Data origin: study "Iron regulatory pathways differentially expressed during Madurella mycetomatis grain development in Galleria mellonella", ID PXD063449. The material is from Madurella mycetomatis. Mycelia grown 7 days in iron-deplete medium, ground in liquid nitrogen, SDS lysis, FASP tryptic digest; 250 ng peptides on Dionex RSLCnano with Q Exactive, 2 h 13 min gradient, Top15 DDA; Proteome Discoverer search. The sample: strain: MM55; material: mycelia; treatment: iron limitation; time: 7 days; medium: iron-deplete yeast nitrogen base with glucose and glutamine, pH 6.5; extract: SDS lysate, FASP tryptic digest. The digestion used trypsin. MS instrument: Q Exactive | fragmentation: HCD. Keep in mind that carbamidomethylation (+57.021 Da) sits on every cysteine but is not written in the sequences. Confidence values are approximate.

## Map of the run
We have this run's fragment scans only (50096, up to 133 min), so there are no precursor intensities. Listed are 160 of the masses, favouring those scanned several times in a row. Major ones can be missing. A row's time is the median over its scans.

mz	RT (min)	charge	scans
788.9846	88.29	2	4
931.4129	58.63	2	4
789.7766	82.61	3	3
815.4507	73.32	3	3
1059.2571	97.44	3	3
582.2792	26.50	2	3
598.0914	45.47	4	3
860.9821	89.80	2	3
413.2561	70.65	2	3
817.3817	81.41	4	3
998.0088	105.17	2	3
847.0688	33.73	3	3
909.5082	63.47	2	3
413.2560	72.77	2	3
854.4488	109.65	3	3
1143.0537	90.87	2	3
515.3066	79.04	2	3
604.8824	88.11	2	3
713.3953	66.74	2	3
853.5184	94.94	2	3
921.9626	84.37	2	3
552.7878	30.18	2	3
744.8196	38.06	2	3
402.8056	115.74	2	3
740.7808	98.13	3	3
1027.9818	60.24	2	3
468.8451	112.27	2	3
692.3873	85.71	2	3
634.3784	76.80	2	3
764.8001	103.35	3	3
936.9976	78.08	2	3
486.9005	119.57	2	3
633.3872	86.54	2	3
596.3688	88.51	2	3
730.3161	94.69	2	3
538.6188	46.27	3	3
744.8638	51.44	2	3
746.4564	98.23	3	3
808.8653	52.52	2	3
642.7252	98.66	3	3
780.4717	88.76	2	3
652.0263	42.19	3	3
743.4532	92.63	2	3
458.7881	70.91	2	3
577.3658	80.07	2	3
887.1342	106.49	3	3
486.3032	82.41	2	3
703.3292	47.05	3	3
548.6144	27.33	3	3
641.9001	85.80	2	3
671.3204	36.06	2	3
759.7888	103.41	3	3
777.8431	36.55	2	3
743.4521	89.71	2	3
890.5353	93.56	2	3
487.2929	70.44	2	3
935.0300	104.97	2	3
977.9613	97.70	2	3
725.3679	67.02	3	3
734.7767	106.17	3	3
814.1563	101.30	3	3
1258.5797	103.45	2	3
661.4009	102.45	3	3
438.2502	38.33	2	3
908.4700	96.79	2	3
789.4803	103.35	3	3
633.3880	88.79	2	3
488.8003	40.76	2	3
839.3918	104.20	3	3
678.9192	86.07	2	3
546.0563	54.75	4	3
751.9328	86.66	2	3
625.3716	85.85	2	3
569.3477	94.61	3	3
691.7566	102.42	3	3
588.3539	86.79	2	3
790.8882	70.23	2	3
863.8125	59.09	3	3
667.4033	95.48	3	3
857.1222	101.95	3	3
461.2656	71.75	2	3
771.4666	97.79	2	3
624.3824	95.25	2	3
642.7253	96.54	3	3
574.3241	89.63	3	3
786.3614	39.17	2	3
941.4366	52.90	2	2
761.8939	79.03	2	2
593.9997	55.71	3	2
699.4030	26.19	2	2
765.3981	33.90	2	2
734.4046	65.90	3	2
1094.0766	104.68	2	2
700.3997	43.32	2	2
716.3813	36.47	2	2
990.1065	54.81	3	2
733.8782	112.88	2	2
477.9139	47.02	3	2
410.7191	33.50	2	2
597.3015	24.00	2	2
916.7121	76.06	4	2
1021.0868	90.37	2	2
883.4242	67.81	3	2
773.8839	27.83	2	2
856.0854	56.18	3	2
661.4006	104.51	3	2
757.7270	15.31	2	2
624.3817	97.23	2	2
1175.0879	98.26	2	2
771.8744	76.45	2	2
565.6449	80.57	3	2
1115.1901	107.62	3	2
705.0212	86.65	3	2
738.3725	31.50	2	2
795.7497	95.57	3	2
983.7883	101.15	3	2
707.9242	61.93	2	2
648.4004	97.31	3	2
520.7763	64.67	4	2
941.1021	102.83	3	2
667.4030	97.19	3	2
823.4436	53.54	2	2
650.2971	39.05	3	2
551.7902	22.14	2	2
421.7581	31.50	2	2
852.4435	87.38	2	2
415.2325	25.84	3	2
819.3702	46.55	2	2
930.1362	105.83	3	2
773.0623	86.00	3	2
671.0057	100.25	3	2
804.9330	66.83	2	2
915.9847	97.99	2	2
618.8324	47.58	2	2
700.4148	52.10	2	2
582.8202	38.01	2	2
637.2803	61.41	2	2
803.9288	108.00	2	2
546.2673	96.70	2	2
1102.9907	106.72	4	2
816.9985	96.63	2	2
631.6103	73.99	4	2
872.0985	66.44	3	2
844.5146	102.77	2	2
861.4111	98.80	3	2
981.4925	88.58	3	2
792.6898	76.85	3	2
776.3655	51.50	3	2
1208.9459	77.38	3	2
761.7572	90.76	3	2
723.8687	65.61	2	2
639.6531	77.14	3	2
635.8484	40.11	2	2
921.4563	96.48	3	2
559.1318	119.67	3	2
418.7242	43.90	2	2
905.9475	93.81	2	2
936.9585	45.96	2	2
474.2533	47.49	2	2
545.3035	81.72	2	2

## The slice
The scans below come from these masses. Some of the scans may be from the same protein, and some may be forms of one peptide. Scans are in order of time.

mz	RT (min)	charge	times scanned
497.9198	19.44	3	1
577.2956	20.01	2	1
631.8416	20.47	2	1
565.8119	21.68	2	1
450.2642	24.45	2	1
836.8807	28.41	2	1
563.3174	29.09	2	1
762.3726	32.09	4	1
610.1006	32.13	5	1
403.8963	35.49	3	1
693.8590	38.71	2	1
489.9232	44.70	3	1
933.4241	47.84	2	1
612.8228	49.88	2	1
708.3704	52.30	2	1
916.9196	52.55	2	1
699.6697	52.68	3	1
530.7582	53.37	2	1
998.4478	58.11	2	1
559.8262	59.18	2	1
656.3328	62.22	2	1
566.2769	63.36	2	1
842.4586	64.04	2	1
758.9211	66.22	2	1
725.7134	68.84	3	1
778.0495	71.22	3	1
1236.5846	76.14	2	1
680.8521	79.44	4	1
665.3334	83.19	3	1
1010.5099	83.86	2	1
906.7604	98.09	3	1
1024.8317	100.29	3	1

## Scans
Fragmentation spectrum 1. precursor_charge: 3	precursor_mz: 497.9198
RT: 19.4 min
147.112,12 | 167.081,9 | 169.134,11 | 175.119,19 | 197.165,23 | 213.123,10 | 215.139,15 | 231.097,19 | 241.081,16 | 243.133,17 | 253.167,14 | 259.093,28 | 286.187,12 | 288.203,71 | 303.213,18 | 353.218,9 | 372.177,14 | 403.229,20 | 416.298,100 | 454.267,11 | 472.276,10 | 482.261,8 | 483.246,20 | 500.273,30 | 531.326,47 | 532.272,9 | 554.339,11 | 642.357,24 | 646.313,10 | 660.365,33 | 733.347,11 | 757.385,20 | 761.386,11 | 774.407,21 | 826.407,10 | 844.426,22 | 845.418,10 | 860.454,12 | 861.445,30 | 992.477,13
First choice: KIEEMSNEDIRK 99%
Annotated peaks: 147.11 [y_1], 215.14 [int IE-CO], 231.10 [int EE-CO], 241.08 [int EE-H2O], 243.13 [int IE], 259.09 [int EE], 286.19 [y_2-NH3], 303.21 [y_2], 353.22 [b_3-H2O], 372.18 [int IEE], 416.30 [y_3], 472.28 [a_4], 482.26 [b_4-H2O], 483.25 [b_4-NH3], 500.27 [b_4], 531.33 [y_4], 642.36 [y_5-H2O], 660.37 [y_5], 757.39 [y_6-NH3], 774.41 [y_6], 844.43 [y_7-NH3], 861.45 [y_7], 992.48 [y_8]

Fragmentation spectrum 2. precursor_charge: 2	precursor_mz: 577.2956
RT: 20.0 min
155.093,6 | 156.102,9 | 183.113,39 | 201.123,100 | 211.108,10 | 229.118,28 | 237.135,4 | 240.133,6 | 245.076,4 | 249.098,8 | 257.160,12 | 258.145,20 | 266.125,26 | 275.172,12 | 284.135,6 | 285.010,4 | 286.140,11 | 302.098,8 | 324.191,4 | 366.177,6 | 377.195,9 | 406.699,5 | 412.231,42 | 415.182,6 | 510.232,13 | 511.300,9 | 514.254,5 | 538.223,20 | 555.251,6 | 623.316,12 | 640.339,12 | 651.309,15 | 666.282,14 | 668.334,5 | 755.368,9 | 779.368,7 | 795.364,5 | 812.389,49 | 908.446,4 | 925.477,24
First choice: EVLGDEVHQK 99%
Annotated peaks: 201.12 [a_2], 211.11 [b_2-H2O], 229.12 [b_2], 237.14 [int VH], 245.08 [int DE], 257.16 [y_2-H2O], 258.15 [y_2-NH3], 266.13 [int HQ], 275.17 [y_2], 286.14 [int LGD], 302.10 [int GDE], 324.19 [b_3-H2O], 366.18 [int EVH], 406.70 [y_7 2+], 412.23 [y_3], 415.18 [int LGDE], 511.30 [y_4], 514.25 [b_5], 623.32 [y_5-NH3], 640.34 [y_5], 755.37 [y_6], 795.36 [y_7-NH3], 812.39 [y_7], 908.45 [y_8-NH3], 925.48 [y_8]

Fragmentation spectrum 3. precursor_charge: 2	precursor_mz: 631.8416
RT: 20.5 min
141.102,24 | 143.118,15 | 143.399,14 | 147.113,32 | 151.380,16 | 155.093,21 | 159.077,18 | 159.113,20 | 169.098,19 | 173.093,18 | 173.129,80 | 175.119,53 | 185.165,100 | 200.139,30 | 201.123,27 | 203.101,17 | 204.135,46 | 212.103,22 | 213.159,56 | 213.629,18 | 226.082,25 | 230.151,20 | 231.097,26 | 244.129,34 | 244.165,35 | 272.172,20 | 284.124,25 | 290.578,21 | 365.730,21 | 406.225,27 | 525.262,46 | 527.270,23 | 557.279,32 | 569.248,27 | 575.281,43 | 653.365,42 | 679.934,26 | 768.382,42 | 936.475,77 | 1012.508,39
First choice: LVNPADKYQSK 99%
Annotated peaks: 147.11 [y_1], 185.17 [a_2], 213.16 [b_2], 284.12 [int PAD], 525.26 [y_4], 575.28 [int PADKY], 653.37 [y_5], 768.38 [y_6], 936.48 [y_8], 1012.51 [b_9-NH3]

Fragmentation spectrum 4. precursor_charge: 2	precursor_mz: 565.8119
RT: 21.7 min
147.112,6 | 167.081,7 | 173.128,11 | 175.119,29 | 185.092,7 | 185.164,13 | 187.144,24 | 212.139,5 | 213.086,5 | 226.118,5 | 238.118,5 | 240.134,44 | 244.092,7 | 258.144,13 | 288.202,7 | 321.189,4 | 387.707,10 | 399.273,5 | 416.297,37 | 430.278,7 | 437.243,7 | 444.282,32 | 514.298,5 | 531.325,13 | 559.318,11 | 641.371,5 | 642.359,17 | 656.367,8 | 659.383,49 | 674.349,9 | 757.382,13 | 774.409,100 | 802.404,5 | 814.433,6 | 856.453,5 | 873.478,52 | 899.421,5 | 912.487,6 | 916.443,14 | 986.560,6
First choice: GSLVDQDKLR 99%
Annotated peaks: 175.12 [y_1], 240.13 [b_3-H2O], 244.09 [int DQ], 258.14 [b_3], 288.20 [y_2], 321.19 [y_5-H2O 2+], 387.71 [y_6 2+], 399.27 [y_3-NH3], 416.30 [y_3], 437.24 [y_7 2+], 514.30 [y_4-NH3], 531.33 [y_4], 641.37 [y_5-H2O], 642.36 [y_5-NH3], 659.38 [y_5], 757.38 [y_6-NH3], 774.41 [y_6], 856.45 [y_7-NH3], 873.48 [y_7], 986.56 [y_8]

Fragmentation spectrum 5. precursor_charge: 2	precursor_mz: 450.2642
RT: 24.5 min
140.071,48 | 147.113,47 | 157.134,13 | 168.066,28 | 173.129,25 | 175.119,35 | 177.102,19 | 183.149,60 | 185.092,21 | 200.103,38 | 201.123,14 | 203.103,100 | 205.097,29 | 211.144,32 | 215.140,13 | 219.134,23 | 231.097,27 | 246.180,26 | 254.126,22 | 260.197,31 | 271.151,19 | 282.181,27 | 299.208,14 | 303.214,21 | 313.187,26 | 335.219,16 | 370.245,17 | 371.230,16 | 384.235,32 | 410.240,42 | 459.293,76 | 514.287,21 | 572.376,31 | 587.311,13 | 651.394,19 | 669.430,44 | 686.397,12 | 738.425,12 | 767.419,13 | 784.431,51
First choice: TEPIAQLK 90%
Annotated peaks: 147.11 [y_1], 203.10 [a_2], 231.10 [b_2], 260.20 [y_2], 282.18 [int PIA], 313.19 [int IAQ], 335.22 [y_6 2+], 370.25 [y_3-H2O], 371.23 [y_3-NH3], 410.24 [int PIAQ], 459.29 [y_4], 572.38 [y_5], 669.43 [y_6]

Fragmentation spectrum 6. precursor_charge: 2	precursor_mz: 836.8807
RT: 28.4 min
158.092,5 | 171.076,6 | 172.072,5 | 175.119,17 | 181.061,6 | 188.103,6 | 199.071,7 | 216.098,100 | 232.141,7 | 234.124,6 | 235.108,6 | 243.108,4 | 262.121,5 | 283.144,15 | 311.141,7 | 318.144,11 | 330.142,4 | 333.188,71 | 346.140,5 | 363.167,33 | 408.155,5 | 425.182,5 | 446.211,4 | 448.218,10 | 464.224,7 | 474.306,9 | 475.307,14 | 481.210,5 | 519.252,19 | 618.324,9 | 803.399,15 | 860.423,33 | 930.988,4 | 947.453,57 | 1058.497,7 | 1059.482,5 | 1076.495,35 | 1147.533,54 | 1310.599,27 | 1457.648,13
First choice: TNFYAESGGQVADTGR 99%
Annotated peaks: 158.09 [y_1-NH3], 175.12 [y_1], 188.10 [a_2], 199.07 [b_2-NH3], 216.10 [b_2], 232.14 [y_2], 234.12 [int NF-CO], 235.11 [int YA], 243.11 [int GGQ], 262.12 [int NF], 283.14 [int FY-CO], 311.14 [int FY], 330.14 [int SGGQ], 333.19 [y_3], 346.14 [b_3-NH3], 363.17 [b_3], 425.18 [int NFY], 448.22 [y_4], 519.25 [y_5], 618.32 [y_6], 803.40 [y_8], 860.42 [y_9], 947.45 [y_10], 1076.50 [y_11], 1147.53 [y_12], 1310.60 [y_13]

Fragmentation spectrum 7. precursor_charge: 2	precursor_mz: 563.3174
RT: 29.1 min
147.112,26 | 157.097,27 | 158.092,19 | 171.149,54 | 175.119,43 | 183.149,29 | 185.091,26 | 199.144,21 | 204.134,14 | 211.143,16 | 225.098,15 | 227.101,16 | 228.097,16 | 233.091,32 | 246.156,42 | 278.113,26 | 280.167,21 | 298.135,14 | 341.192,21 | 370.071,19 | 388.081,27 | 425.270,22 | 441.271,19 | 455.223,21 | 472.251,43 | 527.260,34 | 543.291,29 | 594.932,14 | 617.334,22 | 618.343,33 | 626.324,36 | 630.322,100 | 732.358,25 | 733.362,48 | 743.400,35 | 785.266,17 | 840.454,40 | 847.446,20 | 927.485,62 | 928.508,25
First choice: VVSPLSAPEAR 99%
Annotated peaks: 157.10 [int SP-CO], 158.09 [y_1-NH3], 171.15 [a_2], 175.12 [y_1], 183.15 [int PL-CO], 185.09 [int SP], 199.14 [b_2], 211.14 [int PL], 227.10 [int PE], 246.16 [y_2], 455.22 [y_4-NH3], 472.25 [y_4], 543.29 [y_5], 630.32 [y_6], 743.40 [y_7], 840.45 [y_8], 927.49 [y_9]

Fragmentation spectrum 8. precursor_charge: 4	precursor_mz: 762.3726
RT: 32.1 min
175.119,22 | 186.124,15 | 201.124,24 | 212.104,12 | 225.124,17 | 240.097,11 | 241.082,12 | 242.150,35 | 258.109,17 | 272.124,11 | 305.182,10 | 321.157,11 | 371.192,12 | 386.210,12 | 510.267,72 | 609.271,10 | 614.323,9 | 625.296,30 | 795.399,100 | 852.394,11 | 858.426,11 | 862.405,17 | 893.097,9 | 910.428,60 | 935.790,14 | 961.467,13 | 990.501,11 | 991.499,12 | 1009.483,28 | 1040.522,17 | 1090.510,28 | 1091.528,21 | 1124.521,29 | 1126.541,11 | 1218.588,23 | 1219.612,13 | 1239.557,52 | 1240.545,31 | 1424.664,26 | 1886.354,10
First choice: IQEVTGARPYTDKYGKDDVDGIDTAYR 90%
Annotated peaks: 175.12 [y_1], 186.12 [int GK], 201.12 [int VT], 225.12 [b_2-NH3], 240.10 [int QE-H2O], 242.15 [b_2], 258.11 [int QE], 272.12 [int VDG], 321.16 [y_2-NH3], 371.19 [b_3], 510.27 [y_4], 625.30 [y_5], 795.40 [y_7], 858.43 [y_15 2+], 910.43 [y_8], 935.79 [y_25 3+], 1124.52 [y_10], 1126.54 [b_20 2+], 1239.56 [y_11], 1424.66 [y_13]

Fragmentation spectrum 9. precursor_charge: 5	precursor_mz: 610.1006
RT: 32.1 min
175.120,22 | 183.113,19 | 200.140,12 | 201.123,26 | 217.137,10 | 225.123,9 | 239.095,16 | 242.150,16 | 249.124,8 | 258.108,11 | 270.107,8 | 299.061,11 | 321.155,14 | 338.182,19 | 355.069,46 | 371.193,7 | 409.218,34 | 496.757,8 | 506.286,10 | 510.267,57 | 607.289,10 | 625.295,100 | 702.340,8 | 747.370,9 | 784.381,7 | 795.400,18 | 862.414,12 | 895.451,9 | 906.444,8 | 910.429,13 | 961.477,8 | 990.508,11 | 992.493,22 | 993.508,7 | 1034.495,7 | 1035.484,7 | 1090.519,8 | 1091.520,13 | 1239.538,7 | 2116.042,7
Same neutral mass as scan 8, in a different charge state and at about the same time. Recurring here: scan 8's b_2, b_3, y_1, y_4, y_5, y_7, y_8 and y_11.
First choice: IQEVTGARPYTDKYGKDDVDGIDTAYR 90%
Annotated peaks: 175.12 [y_1], 183.11 [int VT-H2O], 201.12 [int VT], 225.12 [b_2-NH3], 242.15 [b_2], 258.11 [int QE], 321.16 [y_2-NH3], 338.18 [y_2], 371.19 [b_3], 409.22 [y_3], 510.27 [y_4], 607.29 [y_5-H2O], 625.30 [y_5], 795.40 [y_7], 910.43 [y_8], 1239.54 [y_11]

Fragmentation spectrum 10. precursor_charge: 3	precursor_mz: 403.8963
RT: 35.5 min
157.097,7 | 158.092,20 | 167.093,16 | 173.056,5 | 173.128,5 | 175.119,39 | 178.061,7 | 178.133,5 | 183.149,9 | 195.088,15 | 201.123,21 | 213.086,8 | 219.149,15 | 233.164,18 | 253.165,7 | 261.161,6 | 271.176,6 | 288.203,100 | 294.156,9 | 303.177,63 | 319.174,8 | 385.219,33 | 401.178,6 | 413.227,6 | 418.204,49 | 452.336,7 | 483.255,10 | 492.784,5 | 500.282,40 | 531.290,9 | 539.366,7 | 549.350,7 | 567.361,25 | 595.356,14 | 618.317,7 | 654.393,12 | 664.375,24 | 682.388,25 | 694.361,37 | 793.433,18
First choice: GVIFVGHPDLR 99%
Annotated peaks: 157.10 [b_2], 158.09 [y_1-NH3], 167.09 [int GH-CO], 175.12 [y_1], 195.09 [int GH], 213.09 [int PD], 233.16 [int IF-CO], 261.16 [int IF], 271.18 [y_2-NH3], 288.20 [y_2], 294.16 [int VGH], 319.17 [y_5 2+], 385.22 [y_3-H2O], 483.26 [y_4-NH3], 500.28 [y_4], 694.36 [y_6], 793.43 [y_7]

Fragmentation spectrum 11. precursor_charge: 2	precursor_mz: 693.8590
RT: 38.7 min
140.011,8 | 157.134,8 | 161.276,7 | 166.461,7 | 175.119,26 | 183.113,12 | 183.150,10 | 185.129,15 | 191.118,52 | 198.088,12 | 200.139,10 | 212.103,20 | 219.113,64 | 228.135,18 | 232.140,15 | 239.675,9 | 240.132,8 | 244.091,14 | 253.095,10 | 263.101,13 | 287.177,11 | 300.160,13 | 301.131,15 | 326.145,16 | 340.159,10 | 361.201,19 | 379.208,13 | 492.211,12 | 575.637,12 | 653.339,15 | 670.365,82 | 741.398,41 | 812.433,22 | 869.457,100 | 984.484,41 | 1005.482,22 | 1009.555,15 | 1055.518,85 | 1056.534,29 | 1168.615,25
First choice: FAIADGAAPNNIGR 99%
Annotated peaks: 157.13 [int AI-CO], 175.12 [y_1], 185.13 [int AI], 191.12 [a_2], 200.14 [int NI-CO], 212.10 [int PN], 219.11 [b_2], 228.14 [int NI], 232.14 [y_2], 240.13 [int AAP], 244.09 [int ADG], 326.15 [int PNN], 653.34 [y_6-NH3], 670.37 [y_6], 741.40 [y_7], 812.43 [y_8], 869.46 [y_9], 984.48 [y_10], 1055.52 [y_11], 1168.62 [y_12]

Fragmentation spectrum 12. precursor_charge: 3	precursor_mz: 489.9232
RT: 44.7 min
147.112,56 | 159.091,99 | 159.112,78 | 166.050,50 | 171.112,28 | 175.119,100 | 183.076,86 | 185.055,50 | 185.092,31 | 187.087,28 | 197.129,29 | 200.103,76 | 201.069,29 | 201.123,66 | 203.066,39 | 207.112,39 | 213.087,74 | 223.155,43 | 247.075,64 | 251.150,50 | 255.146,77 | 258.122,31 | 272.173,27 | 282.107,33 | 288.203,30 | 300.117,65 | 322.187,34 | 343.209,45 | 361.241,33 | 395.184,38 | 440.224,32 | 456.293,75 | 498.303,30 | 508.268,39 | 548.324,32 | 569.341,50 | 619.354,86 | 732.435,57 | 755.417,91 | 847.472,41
First choice: AQTPDSIWAHLTK 90%
Annotated peaks: 147.11 [y_1], 159.09 [Imm-W], 183.08 [b_2-NH3], 200.10 [b_2], 282.11 [int PDS-H2O], 300.12 [int PDS], 322.19 [int AHL], 361.24 [y_3], 395.18 [int WAH], 498.30 [y_4], 508.27 [int IWAH], 569.34 [y_5], 755.42 [y_6]

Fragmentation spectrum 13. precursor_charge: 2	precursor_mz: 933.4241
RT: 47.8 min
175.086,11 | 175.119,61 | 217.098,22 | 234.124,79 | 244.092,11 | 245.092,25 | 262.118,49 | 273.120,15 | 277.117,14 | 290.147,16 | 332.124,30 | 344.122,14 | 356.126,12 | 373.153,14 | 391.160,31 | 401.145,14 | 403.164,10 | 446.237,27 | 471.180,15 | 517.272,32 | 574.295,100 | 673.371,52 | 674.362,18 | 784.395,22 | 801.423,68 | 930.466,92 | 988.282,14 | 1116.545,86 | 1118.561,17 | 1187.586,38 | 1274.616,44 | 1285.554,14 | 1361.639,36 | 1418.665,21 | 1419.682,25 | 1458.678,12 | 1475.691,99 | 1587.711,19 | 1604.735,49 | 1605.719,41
First choice: NFEGGSSAWEQVGAGVDR 99%
Annotated peaks: 175.12 [y_1], 234.12 [a_2], 244.09 [int EGG], 245.09 [b_2-NH3], 262.12 [b_2], 273.12 [y_2-NH3], 277.12 [int FE], 290.15 [y_2], 373.15 [b_3-H2O], 391.16 [b_3], 446.24 [y_4], 517.27 [y_5], 574.30 [y_6], 673.37 [y_7], 784.40 [y_8-NH3], 801.42 [y_8], 930.47 [y_9], 1116.55 [y_10], 1187.59 [y_11], 1274.62 [y_12], 1361.64 [y_13], 1418.67 [y_14], 1458.68 [y_15-NH3], 1475.69 [y_15], 1587.71 [y_16-NH3], 1604.74 [y_16]

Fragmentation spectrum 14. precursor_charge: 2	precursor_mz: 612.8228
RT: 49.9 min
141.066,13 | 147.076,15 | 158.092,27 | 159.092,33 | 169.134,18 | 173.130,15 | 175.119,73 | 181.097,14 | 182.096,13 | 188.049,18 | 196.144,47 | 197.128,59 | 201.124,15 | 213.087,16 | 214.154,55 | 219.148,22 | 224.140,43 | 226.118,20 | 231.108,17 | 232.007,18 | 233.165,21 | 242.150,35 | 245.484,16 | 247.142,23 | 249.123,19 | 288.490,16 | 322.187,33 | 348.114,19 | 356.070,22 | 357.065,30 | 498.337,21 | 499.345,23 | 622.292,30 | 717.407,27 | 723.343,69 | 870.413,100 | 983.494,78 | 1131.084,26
First choice: QLIFTGNEFR 99%
Annotated peaks: 158.09 [y_1-NH3], 175.12 [y_1], 214.15 [a_2], 224.14 [b_2-H2O], 242.15 [b_2], 249.12 [int FT], 322.19 [y_2], 622.29 [y_5], 723.34 [y_6], 870.41 [y_7], 983.49 [y_8]

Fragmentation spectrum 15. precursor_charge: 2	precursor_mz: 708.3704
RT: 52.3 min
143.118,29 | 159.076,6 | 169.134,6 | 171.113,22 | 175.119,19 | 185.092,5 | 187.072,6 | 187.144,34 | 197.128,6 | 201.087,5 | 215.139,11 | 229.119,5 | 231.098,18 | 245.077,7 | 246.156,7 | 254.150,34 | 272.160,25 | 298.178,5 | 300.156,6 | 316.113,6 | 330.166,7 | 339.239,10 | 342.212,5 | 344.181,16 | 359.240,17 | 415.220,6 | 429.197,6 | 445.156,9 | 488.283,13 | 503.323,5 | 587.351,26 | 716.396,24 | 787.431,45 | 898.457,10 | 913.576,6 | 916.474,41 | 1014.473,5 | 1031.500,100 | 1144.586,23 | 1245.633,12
First choice: GLTIDEAEVEIAR 99%
Annotated peaks: 143.12 [a_2], 171.11 [b_2], 175.12 [y_1], 187.14 [int LT-CO], 197.13 [int LT-H2O], 201.09 [int EA], 215.14 [int LT], 229.12 [int ID], 245.08 [int DE], 246.16 [y_2], 254.15 [b_3-H2O], 272.16 [b_3], 300.16 [int AEV], 316.11 [int DEA], 330.17 [int TID], 342.21 [y_3-NH3], 359.24 [y_3], 429.20 [int IDEA], 445.16 [int DEAE], 488.28 [y_4], 587.35 [y_5], 716.40 [y_6], 787.43 [y_7], 898.46 [y_8-H2O], 916.47 [y_8], 1014.47 [y_9-NH3], 1031.50 [y_9], 1144.59 [y_10], 1245.63 [y_11]

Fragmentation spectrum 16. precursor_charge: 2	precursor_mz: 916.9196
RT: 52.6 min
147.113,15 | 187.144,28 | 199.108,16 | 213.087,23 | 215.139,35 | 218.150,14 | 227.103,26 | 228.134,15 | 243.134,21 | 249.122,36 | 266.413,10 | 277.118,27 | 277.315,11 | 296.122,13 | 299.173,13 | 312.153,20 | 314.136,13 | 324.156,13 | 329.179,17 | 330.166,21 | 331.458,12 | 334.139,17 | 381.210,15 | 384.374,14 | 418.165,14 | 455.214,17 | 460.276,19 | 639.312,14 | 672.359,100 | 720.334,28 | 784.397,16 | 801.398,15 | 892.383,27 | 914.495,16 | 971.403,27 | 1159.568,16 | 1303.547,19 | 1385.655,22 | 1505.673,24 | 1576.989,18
First choice: FEGNPEMNLEPDLEAK 99%
Annotated peaks: 147.11 [y_1], 199.11 [int PE-CO], 213.09 [int PD], 215.14 [int LE-CO], 218.15 [y_2], 227.10 [int PE], 228.13 [int NL], 243.13 [int LE], 249.12 [a_2], 277.12 [b_2], 329.18 [y_3-H2O], 330.17 [y_3-NH3], 334.14 [b_3], 455.21 [int LEPD], 460.28 [y_4], 672.36 [y_6], 801.40 [y_7], 914.50 [y_8], 1159.57 [y_10], 1385.66 [y_12]

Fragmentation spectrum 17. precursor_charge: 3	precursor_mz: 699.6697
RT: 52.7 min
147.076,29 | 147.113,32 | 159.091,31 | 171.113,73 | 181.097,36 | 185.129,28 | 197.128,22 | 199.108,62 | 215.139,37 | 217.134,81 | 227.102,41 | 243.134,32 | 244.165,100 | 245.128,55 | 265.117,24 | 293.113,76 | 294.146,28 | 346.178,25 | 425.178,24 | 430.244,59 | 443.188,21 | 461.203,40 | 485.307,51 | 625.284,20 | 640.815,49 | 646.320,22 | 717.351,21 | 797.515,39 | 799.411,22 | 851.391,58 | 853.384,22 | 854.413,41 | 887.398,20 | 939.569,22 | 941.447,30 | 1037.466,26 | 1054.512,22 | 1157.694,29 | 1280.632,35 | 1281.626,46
First choice: GTPTPFTDPELSHATDWPK 99%
Annotated peaks: 147.11 [y_1], 159.09 [Imm-W], 244.17 [y_2], 346.18 [int TPF], 425.18 [int HATD], 430.24 [y_3], 461.20 [int PFTD], 640.82 [y_11 2+], 646.32 [y_5], 717.35 [y_6], 854.41 [y_7], 941.45 [y_8], 1280.63 [y_11], 1281.63 [y_11 iso1]

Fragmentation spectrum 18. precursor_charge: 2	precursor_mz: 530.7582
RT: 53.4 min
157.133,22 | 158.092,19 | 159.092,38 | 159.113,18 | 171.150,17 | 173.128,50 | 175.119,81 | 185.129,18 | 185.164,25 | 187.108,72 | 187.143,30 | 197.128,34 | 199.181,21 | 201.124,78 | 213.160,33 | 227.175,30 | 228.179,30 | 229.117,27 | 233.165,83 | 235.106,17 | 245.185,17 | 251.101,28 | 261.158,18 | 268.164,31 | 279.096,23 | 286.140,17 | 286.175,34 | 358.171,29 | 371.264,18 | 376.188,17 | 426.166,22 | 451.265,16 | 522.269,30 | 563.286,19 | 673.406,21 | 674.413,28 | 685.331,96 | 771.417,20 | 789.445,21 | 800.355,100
First choice: FLDYFAER 95%
Annotated peaks: 158.09 [y_1-NH3], 175.12 [y_1], 233.17 [a_2], 261.16 [b_2], 358.17 [b_3-H2O], 376.19 [b_3], 426.17 [int DYF], 522.27 [y_4], 685.33 [y_5], 800.36 [y_6]

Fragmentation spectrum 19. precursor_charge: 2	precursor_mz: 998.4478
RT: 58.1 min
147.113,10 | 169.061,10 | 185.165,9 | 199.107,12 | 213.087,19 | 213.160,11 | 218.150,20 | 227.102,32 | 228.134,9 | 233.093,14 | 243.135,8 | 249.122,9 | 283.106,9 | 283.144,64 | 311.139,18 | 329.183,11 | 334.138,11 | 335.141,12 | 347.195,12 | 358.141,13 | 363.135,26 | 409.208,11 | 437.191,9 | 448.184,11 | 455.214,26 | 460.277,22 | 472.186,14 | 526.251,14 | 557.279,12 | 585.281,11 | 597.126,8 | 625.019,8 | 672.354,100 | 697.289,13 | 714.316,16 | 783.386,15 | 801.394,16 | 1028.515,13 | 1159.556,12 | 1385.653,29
Against scan 16, this peptide measures about 163.06 Da heavier. The peaks in common include scan 16's y_1, y_2, y_4, y_6, y_7, y_10 and y_12.
First choice: YFEGNPEMNLEPDLEAK 90%
Annotated peaks: 147.11 [y_1], 199.11 [int PE-CO], 213.09 [int PD], 218.15 [y_2], 227.10 [int PE], 228.13 [int NL], 243.14 [int LE], 283.14 [a_2], 311.14 [b_2], 329.18 [y_3-H2O], 334.14 [int FEG], 347.20 [y_3], 358.14 [int PEM], 448.18 [int FEGN], 455.21 [int LEPD], 460.28 [y_4], 472.19 [int NPEM], 526.25 [int PDLEA], 672.35 [y_6], 714.32 [int PEMNLE], 783.39 [y_7-H2O], 801.39 [y_7], 1028.52 [y_9], 1159.56 [y_10], 1385.65 [y_12]

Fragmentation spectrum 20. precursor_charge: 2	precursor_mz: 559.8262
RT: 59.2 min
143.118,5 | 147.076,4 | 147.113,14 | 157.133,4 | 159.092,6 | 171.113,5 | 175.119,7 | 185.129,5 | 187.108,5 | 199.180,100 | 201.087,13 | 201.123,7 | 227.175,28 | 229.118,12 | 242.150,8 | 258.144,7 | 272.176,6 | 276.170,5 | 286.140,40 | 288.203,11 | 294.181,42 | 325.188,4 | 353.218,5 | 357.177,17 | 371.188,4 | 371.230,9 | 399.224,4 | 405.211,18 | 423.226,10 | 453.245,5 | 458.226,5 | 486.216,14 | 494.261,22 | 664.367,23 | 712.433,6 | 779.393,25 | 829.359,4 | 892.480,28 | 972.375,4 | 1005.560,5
First choice: IIIDGIAEFK 99%
Annotated peaks: 143.12 [int GI-CO], 147.11 [y_1], 157.13 [int IA-CO], 171.11 [int GI], 185.13 [int IA], 199.18 [a_2], 201.09 [int AE], 201.12 [int ID-CO], 227.18 [b_2], 229.12 [int ID], 242.15 [int GIA], 276.17 [y_2-H2O], 286.14 [int IDG], 294.18 [y_2], 357.18 [int DGIA], 399.22 [int IIDG], 405.21 [y_3-H2O], 423.23 [y_3], 494.26 [y_4], 664.37 [y_6], 779.39 [y_7], 892.48 [y_8], 1005.56 [y_9]

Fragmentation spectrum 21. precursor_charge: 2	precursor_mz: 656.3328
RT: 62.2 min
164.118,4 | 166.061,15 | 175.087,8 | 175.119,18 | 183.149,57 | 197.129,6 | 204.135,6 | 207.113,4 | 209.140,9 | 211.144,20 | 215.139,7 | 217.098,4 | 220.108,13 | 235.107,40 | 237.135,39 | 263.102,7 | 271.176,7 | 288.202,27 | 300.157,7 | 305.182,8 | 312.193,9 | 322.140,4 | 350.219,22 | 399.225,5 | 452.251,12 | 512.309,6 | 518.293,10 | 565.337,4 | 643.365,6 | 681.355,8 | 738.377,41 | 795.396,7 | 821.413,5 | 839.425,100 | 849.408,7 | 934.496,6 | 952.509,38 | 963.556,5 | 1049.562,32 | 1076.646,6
First choice: DFPLTGYTEIR 99%
Annotated peaks: 175.12 [y_1], 183.15 [int PL-CO], 197.13 [int LT-H2O], 211.14 [int PL], 215.14 [int LT], 235.11 [a_2], 263.10 [b_2], 271.18 [y_2-NH3], 288.20 [y_2], 312.19 [int PLT], 322.14 [int TGY], 518.29 [y_4], 681.36 [y_5], 738.38 [y_6], 821.41 [y_7-H2O], 839.43 [y_7], 934.50 [y_8-H2O], 952.51 [y_8], 1049.56 [y_9]

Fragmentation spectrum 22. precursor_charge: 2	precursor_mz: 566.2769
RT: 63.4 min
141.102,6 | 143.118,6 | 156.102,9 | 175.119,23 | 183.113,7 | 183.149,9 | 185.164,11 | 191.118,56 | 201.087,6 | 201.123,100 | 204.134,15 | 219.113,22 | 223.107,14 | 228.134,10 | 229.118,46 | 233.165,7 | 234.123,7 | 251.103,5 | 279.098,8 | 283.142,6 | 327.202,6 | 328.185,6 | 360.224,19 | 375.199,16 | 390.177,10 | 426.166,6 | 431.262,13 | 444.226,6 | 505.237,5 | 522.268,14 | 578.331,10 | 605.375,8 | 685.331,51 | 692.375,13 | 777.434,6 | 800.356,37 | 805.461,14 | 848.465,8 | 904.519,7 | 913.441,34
Relative to scan 18, the neutral mass is about 71.04 Da heavier. Shared peaks include that scan's y_1, y_4, y_5 and y_6.
First choice: AFLDYFAER 99%
Annotated peaks: 175.12 [y_1], 191.12 [a_2], 219.11 [b_2], 375.20 [y_3], 426.17 [int DYF], 505.24 [y_4-NH3], 522.27 [y_4], 685.33 [y_5], 800.36 [y_6], 913.44 [y_7]
Probably mixed in: DIVLNFAGVGK, charge 2, m/z 566.82; its peaks: 204.13 [y_2], 229.12 [b_2], 328.19 [b_3], 360.22 [y_4], 431.26 [y_5], 578.33 [y_6], 692.38 [y_7], 805.46 [y_8]

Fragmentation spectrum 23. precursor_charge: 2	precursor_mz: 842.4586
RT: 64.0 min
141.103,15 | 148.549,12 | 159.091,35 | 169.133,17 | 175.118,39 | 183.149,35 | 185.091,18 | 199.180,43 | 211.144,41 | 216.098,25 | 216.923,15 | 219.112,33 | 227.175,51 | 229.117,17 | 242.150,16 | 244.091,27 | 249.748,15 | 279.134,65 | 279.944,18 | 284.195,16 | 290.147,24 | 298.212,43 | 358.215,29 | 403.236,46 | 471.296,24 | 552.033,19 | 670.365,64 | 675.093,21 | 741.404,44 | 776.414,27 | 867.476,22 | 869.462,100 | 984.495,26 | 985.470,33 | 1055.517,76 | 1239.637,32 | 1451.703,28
Against scan 11, the neutral mass is about 297.20 Da heavier. Shared peaks include scan 11's y_1, y_6, y_7, y_9, y_10 and y_11.
First choice: LLAFAIADGAAPNNIGR 99%
Annotated peaks: 175.12 [y_1], 199.18 [a_2], 219.11 [int AF], 227.18 [b_2], 244.09 [int ADG], 290.15 [int AFA], 298.21 [b_3], 403.24 [int LAFA], 670.37 [y_6], 741.40 [y_7], 869.46 [y_9], 984.50 [y_10], 1055.52 [y_11], 1239.64 [y_13]

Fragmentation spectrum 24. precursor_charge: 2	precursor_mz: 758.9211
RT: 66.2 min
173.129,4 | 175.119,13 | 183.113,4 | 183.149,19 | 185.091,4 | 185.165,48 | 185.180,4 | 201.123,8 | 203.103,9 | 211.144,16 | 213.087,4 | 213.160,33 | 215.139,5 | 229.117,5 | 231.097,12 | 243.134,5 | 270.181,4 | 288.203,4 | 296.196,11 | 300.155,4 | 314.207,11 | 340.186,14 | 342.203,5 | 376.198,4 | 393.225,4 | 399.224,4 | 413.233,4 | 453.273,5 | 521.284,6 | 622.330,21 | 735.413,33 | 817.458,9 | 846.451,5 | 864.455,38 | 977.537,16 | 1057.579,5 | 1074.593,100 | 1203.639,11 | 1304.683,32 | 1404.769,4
First choice: IVTEPLELTQAFR 99%
Annotated peaks: 173.13 [int VT-CO], 175.12 [y_1], 183.11 [int VT-H2O], 183.15 [int PL-CO], 185.17 [a_2], 201.12 [int VT], 203.10 [int TE-CO], 211.14 [int PL], 213.09 [int TE-H2O], 213.16 [b_2], 215.14 [int LT], 231.10 [int TE], 243.13 [int LE], 296.20 [b_3-H2O], 314.21 [b_3], 340.19 [int EPL], 376.20 [y_3-NH3], 393.23 [y_3], 453.27 [int PLEL], 521.28 [y_4], 622.33 [y_5], 735.41 [y_6], 846.45 [y_7-H2O], 864.46 [y_7], 977.54 [y_8], 1074.59 [y_9], 1203.64 [y_10], 1304.68 [y_11]

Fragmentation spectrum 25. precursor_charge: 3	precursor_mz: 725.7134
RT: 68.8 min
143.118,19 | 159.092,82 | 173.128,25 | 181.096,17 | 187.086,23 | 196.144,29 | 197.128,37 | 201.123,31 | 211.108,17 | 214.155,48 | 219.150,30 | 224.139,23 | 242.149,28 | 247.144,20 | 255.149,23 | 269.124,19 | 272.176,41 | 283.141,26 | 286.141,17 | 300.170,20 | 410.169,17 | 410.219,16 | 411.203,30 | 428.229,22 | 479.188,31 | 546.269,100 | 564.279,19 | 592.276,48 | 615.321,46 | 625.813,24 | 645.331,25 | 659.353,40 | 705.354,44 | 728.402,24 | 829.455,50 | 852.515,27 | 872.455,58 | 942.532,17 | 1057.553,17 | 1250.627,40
First choice: QLWLEVGVPEDHILPGNMK 90%
Annotated peaks: 159.09 [Imm-W], 214.16 [a_2], 224.14 [b_2-H2O], 242.15 [b_2], 269.12 [int PGN], 286.14 [int EVG], 410.22 [b_3-H2O], 411.20 [b_3-NH3], 428.23 [b_3], 479.19 [int PEDH], 546.27 [y_5], 625.81 [y_11 2+], 645.33 [y_17 3+], 659.35 [y_6], 705.35 [int PEDHIL], 1250.63 [y_11]
Probably mixed in: VFFDITIGGTPAGR, charge 2, m/z 725.89; its peaks: 247.14 [b_2], 615.32 [y_7], 728.40 [y_8], 829.46 [y_9], 942.53 [y_10]

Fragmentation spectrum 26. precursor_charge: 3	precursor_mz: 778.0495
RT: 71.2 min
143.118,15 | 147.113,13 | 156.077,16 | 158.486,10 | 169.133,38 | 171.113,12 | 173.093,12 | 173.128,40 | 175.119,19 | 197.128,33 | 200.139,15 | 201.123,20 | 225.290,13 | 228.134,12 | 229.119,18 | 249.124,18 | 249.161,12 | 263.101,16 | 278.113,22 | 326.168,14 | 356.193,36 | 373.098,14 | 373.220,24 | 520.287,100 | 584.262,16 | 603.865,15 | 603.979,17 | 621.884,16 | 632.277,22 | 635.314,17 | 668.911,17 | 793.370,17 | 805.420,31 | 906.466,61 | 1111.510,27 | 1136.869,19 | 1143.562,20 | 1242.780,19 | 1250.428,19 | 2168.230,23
First choice: YNTAAEFTQVSTITAVDFPTR 90%
Annotated peaks: 175.12 [y_1], 278.11 [b_2], 356.19 [y_3-NH3], 373.22 [y_3], 520.29 [y_4], 635.31 [y_5], 805.42 [y_7], 906.47 [y_8]

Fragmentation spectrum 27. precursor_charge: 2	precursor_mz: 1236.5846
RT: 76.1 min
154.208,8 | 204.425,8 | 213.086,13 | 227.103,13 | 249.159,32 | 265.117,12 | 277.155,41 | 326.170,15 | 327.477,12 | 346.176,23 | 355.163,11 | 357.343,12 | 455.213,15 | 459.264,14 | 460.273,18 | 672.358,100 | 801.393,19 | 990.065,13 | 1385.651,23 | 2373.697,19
Relative to scan 19, this peptide measures about 476.27 Da heavier. Recurring here: scan 19's y_4, y_6, y_7 and y_12.
First choice: LYVTYFEGNPEMNLEPDLEAK 90%
Annotated peaks: 213.09 [int PD], 227.10 [int PE], 249.16 [a_2], 265.12 [int TY], 277.16 [b_2], 326.17 [int PDL], 455.21 [int LEPD], 460.27 [y_4], 672.36 [y_6], 801.39 [y_7], 1385.65 [y_12]

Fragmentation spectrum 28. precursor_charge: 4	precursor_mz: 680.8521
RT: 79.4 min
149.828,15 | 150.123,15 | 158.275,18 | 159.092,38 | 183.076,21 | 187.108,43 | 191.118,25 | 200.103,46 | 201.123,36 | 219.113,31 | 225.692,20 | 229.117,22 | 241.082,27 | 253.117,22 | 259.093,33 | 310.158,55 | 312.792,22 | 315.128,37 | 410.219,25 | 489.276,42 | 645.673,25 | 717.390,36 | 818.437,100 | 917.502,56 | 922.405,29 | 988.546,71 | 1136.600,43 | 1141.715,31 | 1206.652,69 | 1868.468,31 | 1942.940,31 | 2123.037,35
First choice: AQDIKEILDEEEVAFAVTLDRGEK via the M+2 peak 90%
Annotated peaks: 183.08 [b_2-NH3], 191.12 [int AF-CO], 200.10 [b_2], 201.12 [int VT], 219.11 [int AF], 229.12 [int DI], 241.08 [int EE-H2O], 259.09 [int EE], 315.13 [b_3], 489.28 [y_4], 717.39 [y_6], 818.44 [y_7], 917.50 [y_8], 988.55 [y_9], 1206.65 [y_11]

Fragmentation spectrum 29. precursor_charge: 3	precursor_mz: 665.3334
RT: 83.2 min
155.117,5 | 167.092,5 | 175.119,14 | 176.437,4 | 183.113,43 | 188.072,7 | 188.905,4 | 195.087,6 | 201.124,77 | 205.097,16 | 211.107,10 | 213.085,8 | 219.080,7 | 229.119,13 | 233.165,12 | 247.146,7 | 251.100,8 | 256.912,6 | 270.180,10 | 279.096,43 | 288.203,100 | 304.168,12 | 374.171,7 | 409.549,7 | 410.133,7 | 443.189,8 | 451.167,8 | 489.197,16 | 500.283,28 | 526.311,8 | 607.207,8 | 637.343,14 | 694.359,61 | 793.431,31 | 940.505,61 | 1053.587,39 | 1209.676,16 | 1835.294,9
Against scan 10, the neutral mass is about 784.31 Da heavier. Shared peaks include that scan's y_1, y_2, y_4, y_6 and y_7.
First choice: EVYDMFGVIFVGHPDLR 99%
Annotated peaks: 167.09 [int GH-CO], 175.12 [y_1], 195.09 [int GH], 201.12 [a_2], 205.10 [int FG], 211.11 [b_2-H2O], 213.09 [int PD], 229.12 [b_2], 247.15 [int FV], 270.18 [int GVI], 279.10 [int YD], 288.20 [y_2], 304.17 [int FGV], 374.17 [b_3-H2O], 451.17 [int DMFG], 489.20 [b_4-H2O], 500.28 [y_4], 637.34 [y_5], 694.36 [y_6], 793.43 [y_7], 940.51 [y_8], 1053.59 [y_9], 1209.68 [y_11]

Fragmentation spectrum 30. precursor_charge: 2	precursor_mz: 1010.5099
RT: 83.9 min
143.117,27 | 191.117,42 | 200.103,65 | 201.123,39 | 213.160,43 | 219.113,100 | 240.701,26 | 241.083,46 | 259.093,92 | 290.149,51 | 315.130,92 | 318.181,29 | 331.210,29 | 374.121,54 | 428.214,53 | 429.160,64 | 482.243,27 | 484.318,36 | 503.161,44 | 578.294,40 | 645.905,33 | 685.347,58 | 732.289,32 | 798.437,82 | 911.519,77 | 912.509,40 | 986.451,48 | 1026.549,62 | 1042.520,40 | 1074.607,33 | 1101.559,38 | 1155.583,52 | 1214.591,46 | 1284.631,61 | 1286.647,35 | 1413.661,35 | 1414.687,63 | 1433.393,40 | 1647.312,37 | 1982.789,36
First choice: AQDIKEILDEEEVAFAVT 99%
Annotated peaks: 200.10 [b_2], 201.12 [y_2-H2O], 290.15 [int AFA], 315.13 [b_3], 318.18 [int VAF], 374.12 [int DEE], 428.21 [b_4], 503.16 [int DEEE], 578.29 [b_10 2+], 685.35 [b_6], 798.44 [b_7], 911.52 [b_8], 1026.55 [b_9], 1155.58 [b_10], 1284.63 [b_11], 1413.66 [b_12]

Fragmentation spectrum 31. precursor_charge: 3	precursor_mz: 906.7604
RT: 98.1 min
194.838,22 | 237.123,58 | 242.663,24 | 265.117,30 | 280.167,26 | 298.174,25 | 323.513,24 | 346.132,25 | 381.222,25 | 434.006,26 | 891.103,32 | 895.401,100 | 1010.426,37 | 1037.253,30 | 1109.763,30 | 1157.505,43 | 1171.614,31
First choice: TYADEVSPVPSITSLFDGANWYER via the M+1 peak 60%
Annotated peaks: 237.12 [a_2], 265.12 [b_2], 280.17 [int PSI-H2O], 298.17 [int PSI], 895.40 [y_7], 1010.43 [y_8], 1157.51 [y_9]

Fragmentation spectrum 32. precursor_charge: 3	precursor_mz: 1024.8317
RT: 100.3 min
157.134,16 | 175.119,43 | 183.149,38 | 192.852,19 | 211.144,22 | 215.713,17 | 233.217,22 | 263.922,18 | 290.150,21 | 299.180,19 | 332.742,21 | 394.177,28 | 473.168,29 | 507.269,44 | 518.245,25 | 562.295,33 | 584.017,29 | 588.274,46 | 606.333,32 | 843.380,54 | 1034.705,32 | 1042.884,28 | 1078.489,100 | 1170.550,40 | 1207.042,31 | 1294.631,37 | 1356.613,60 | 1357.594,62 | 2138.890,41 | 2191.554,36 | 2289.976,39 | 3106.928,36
First choice: NAAHLVNQDDPLVVEVWNNVFMQFDR via the M+2 peak 90%
Annotated peaks: 175.12 [y_1], 183.15 [int PL-CO], 211.14 [int PL], 290.15 [y_2], 394.18 [b_4], 507.27 [b_5], 588.27 [b_11 2+], 606.33 [b_6], 843.38 [y_6], 1078.49 [b_10], 1170.55 [y_9], 1356.61 [y_10]

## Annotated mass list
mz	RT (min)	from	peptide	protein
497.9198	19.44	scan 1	KIEEMSNEDIRK	ALA1
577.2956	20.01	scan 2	EVLGDEVHQK	ALA1
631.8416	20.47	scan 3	LVNPADKYQSK	NADH dehydrogenase [ubiquinone] iron-sulfur protein 3, mitochondrial (A0A150AST8)
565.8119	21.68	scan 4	GSLVDQDKLR	ALA1
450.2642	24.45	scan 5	TEPIAQLK	ALA1
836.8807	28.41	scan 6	TNFYAESGGQVADTGR	ALA1
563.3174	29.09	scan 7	VVSPLSAPEAR	EKC/KEOPS complex subunit CGI121 (A0A175WGH9)
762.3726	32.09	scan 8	IQEVTGARPYTDKYGKDDVDGIDTAYR	ALA1
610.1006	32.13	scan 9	IQEVTGARPYTDKYGKDDVDGIDTAYR	ALA1
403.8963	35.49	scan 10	GVIFVGHPDLR	NADH dehydrogenase [ubiquinone] iron-sulfur protein 3, mitochondrial (A0A150AST8)
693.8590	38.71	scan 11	FAIADGAAPNNIGR	ALA1
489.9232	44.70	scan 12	AQTPDSIWAHLTK	EKC/KEOPS complex subunit CGI121 (A0A175WGH9)
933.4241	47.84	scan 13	NFEGGSSAWEQVGAGVDR	NADH dehydrogenase [ubiquinone] iron-sulfur protein 3, mitochondrial (A0A150AST8)
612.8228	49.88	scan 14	QLIFTGNEFR	ALA1
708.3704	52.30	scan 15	GLTIDEAEVEIAR	ALA1
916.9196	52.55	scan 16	FEGNPEMNLEPDLEAK	ALA1
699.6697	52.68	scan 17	GTPTPFTDPELSHATDWPK	EKC/KEOPS complex subunit CGI121 (A0A175WGH9)
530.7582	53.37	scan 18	FLDYFAER	ALA1
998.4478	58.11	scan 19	YFEGNPEMNLEPDLEAK	ALA1
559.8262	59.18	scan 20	IIIDGIAEFK	ALA1
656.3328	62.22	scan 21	DFPLTGYTEIR	NADH dehydrogenase [ubiquinone] iron-sulfur protein 3, mitochondrial (A0A150AST8)
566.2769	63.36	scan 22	AFLDYFAER	ALA1
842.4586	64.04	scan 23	LLAFAIADGAAPNNIGR	ALA1
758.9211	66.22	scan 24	IVTEPLELTQAFR	NADH dehydrogenase [ubiquinone] iron-sulfur protein 3, mitochondrial (A0A150AST8)
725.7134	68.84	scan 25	QLWLEVGVPEDHILPGNMK	ALA1
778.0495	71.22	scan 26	YNTAAEFTQVSTITAVDFPTR	NADH dehydrogenase [ubiquinone] iron-sulfur protein 3, mitochondrial (A0A150AST8)
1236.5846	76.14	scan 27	LYVTYFEGNPEMNLEPDLEAK	ALA1
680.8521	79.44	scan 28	AQDIKEILDEEEVAFAVTLDRGEK via the M+2 peak	ALA1
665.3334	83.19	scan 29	EVYDMFGVIFVGHPDLR	NADH dehydrogenase [ubiquinone] iron-sulfur protein 3, mitochondrial (A0A150AST8)
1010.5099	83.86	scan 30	AQDIKEILDEEEVAFAVT	ALA1
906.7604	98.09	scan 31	TYADEVSPVPSITSLFDGANWYER via the M+1 peak (uncertain)	NADH dehydrogenase [ubiquinone] iron-sulfur protein 3, mitochondrial (A0A150AST8), if the peptide is right
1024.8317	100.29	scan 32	NAAHLVNQDDPLVVEVWNNVFMQFDR via the M+2 peak	ALA1

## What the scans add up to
- Scans 1, 2, 4, 5, 6, 8, 9, 11, 14, 15, 16, 18, 19, 20, 22, 23, 25, 27, 28, 30 and 32: 20 peptides of Alanine--tRNA ligase (ALA1, A0A175W3M3). These scans cover residues 106-114, 153-160, 226-265, 292-317, 363-389, 397-413, 462-485, 529-541, 594-603, 622-647, 703-722 and 738-749 of its 1051 residues.
- Scans 3, 10, 13, 21, 24, 26 and 29: 7 peptides of NADH dehydrogenase [ubiquinone] iron-sulfur protein 3, mitochondrial (MMYC01_200079, A0A150AST8). These scans cover residues 65-75, 122-142, 189-205, 221-231 and 239-269 of its 289 residues. Scan 31 may belong here too.
- Scans 7, 12 and 17: 3 peptides of EKC/KEOPS complex subunit CGI121 (MMYC01_200615, A0A175WGH9). These scans cover residues 115-138 and 142-160 of its 199 residues.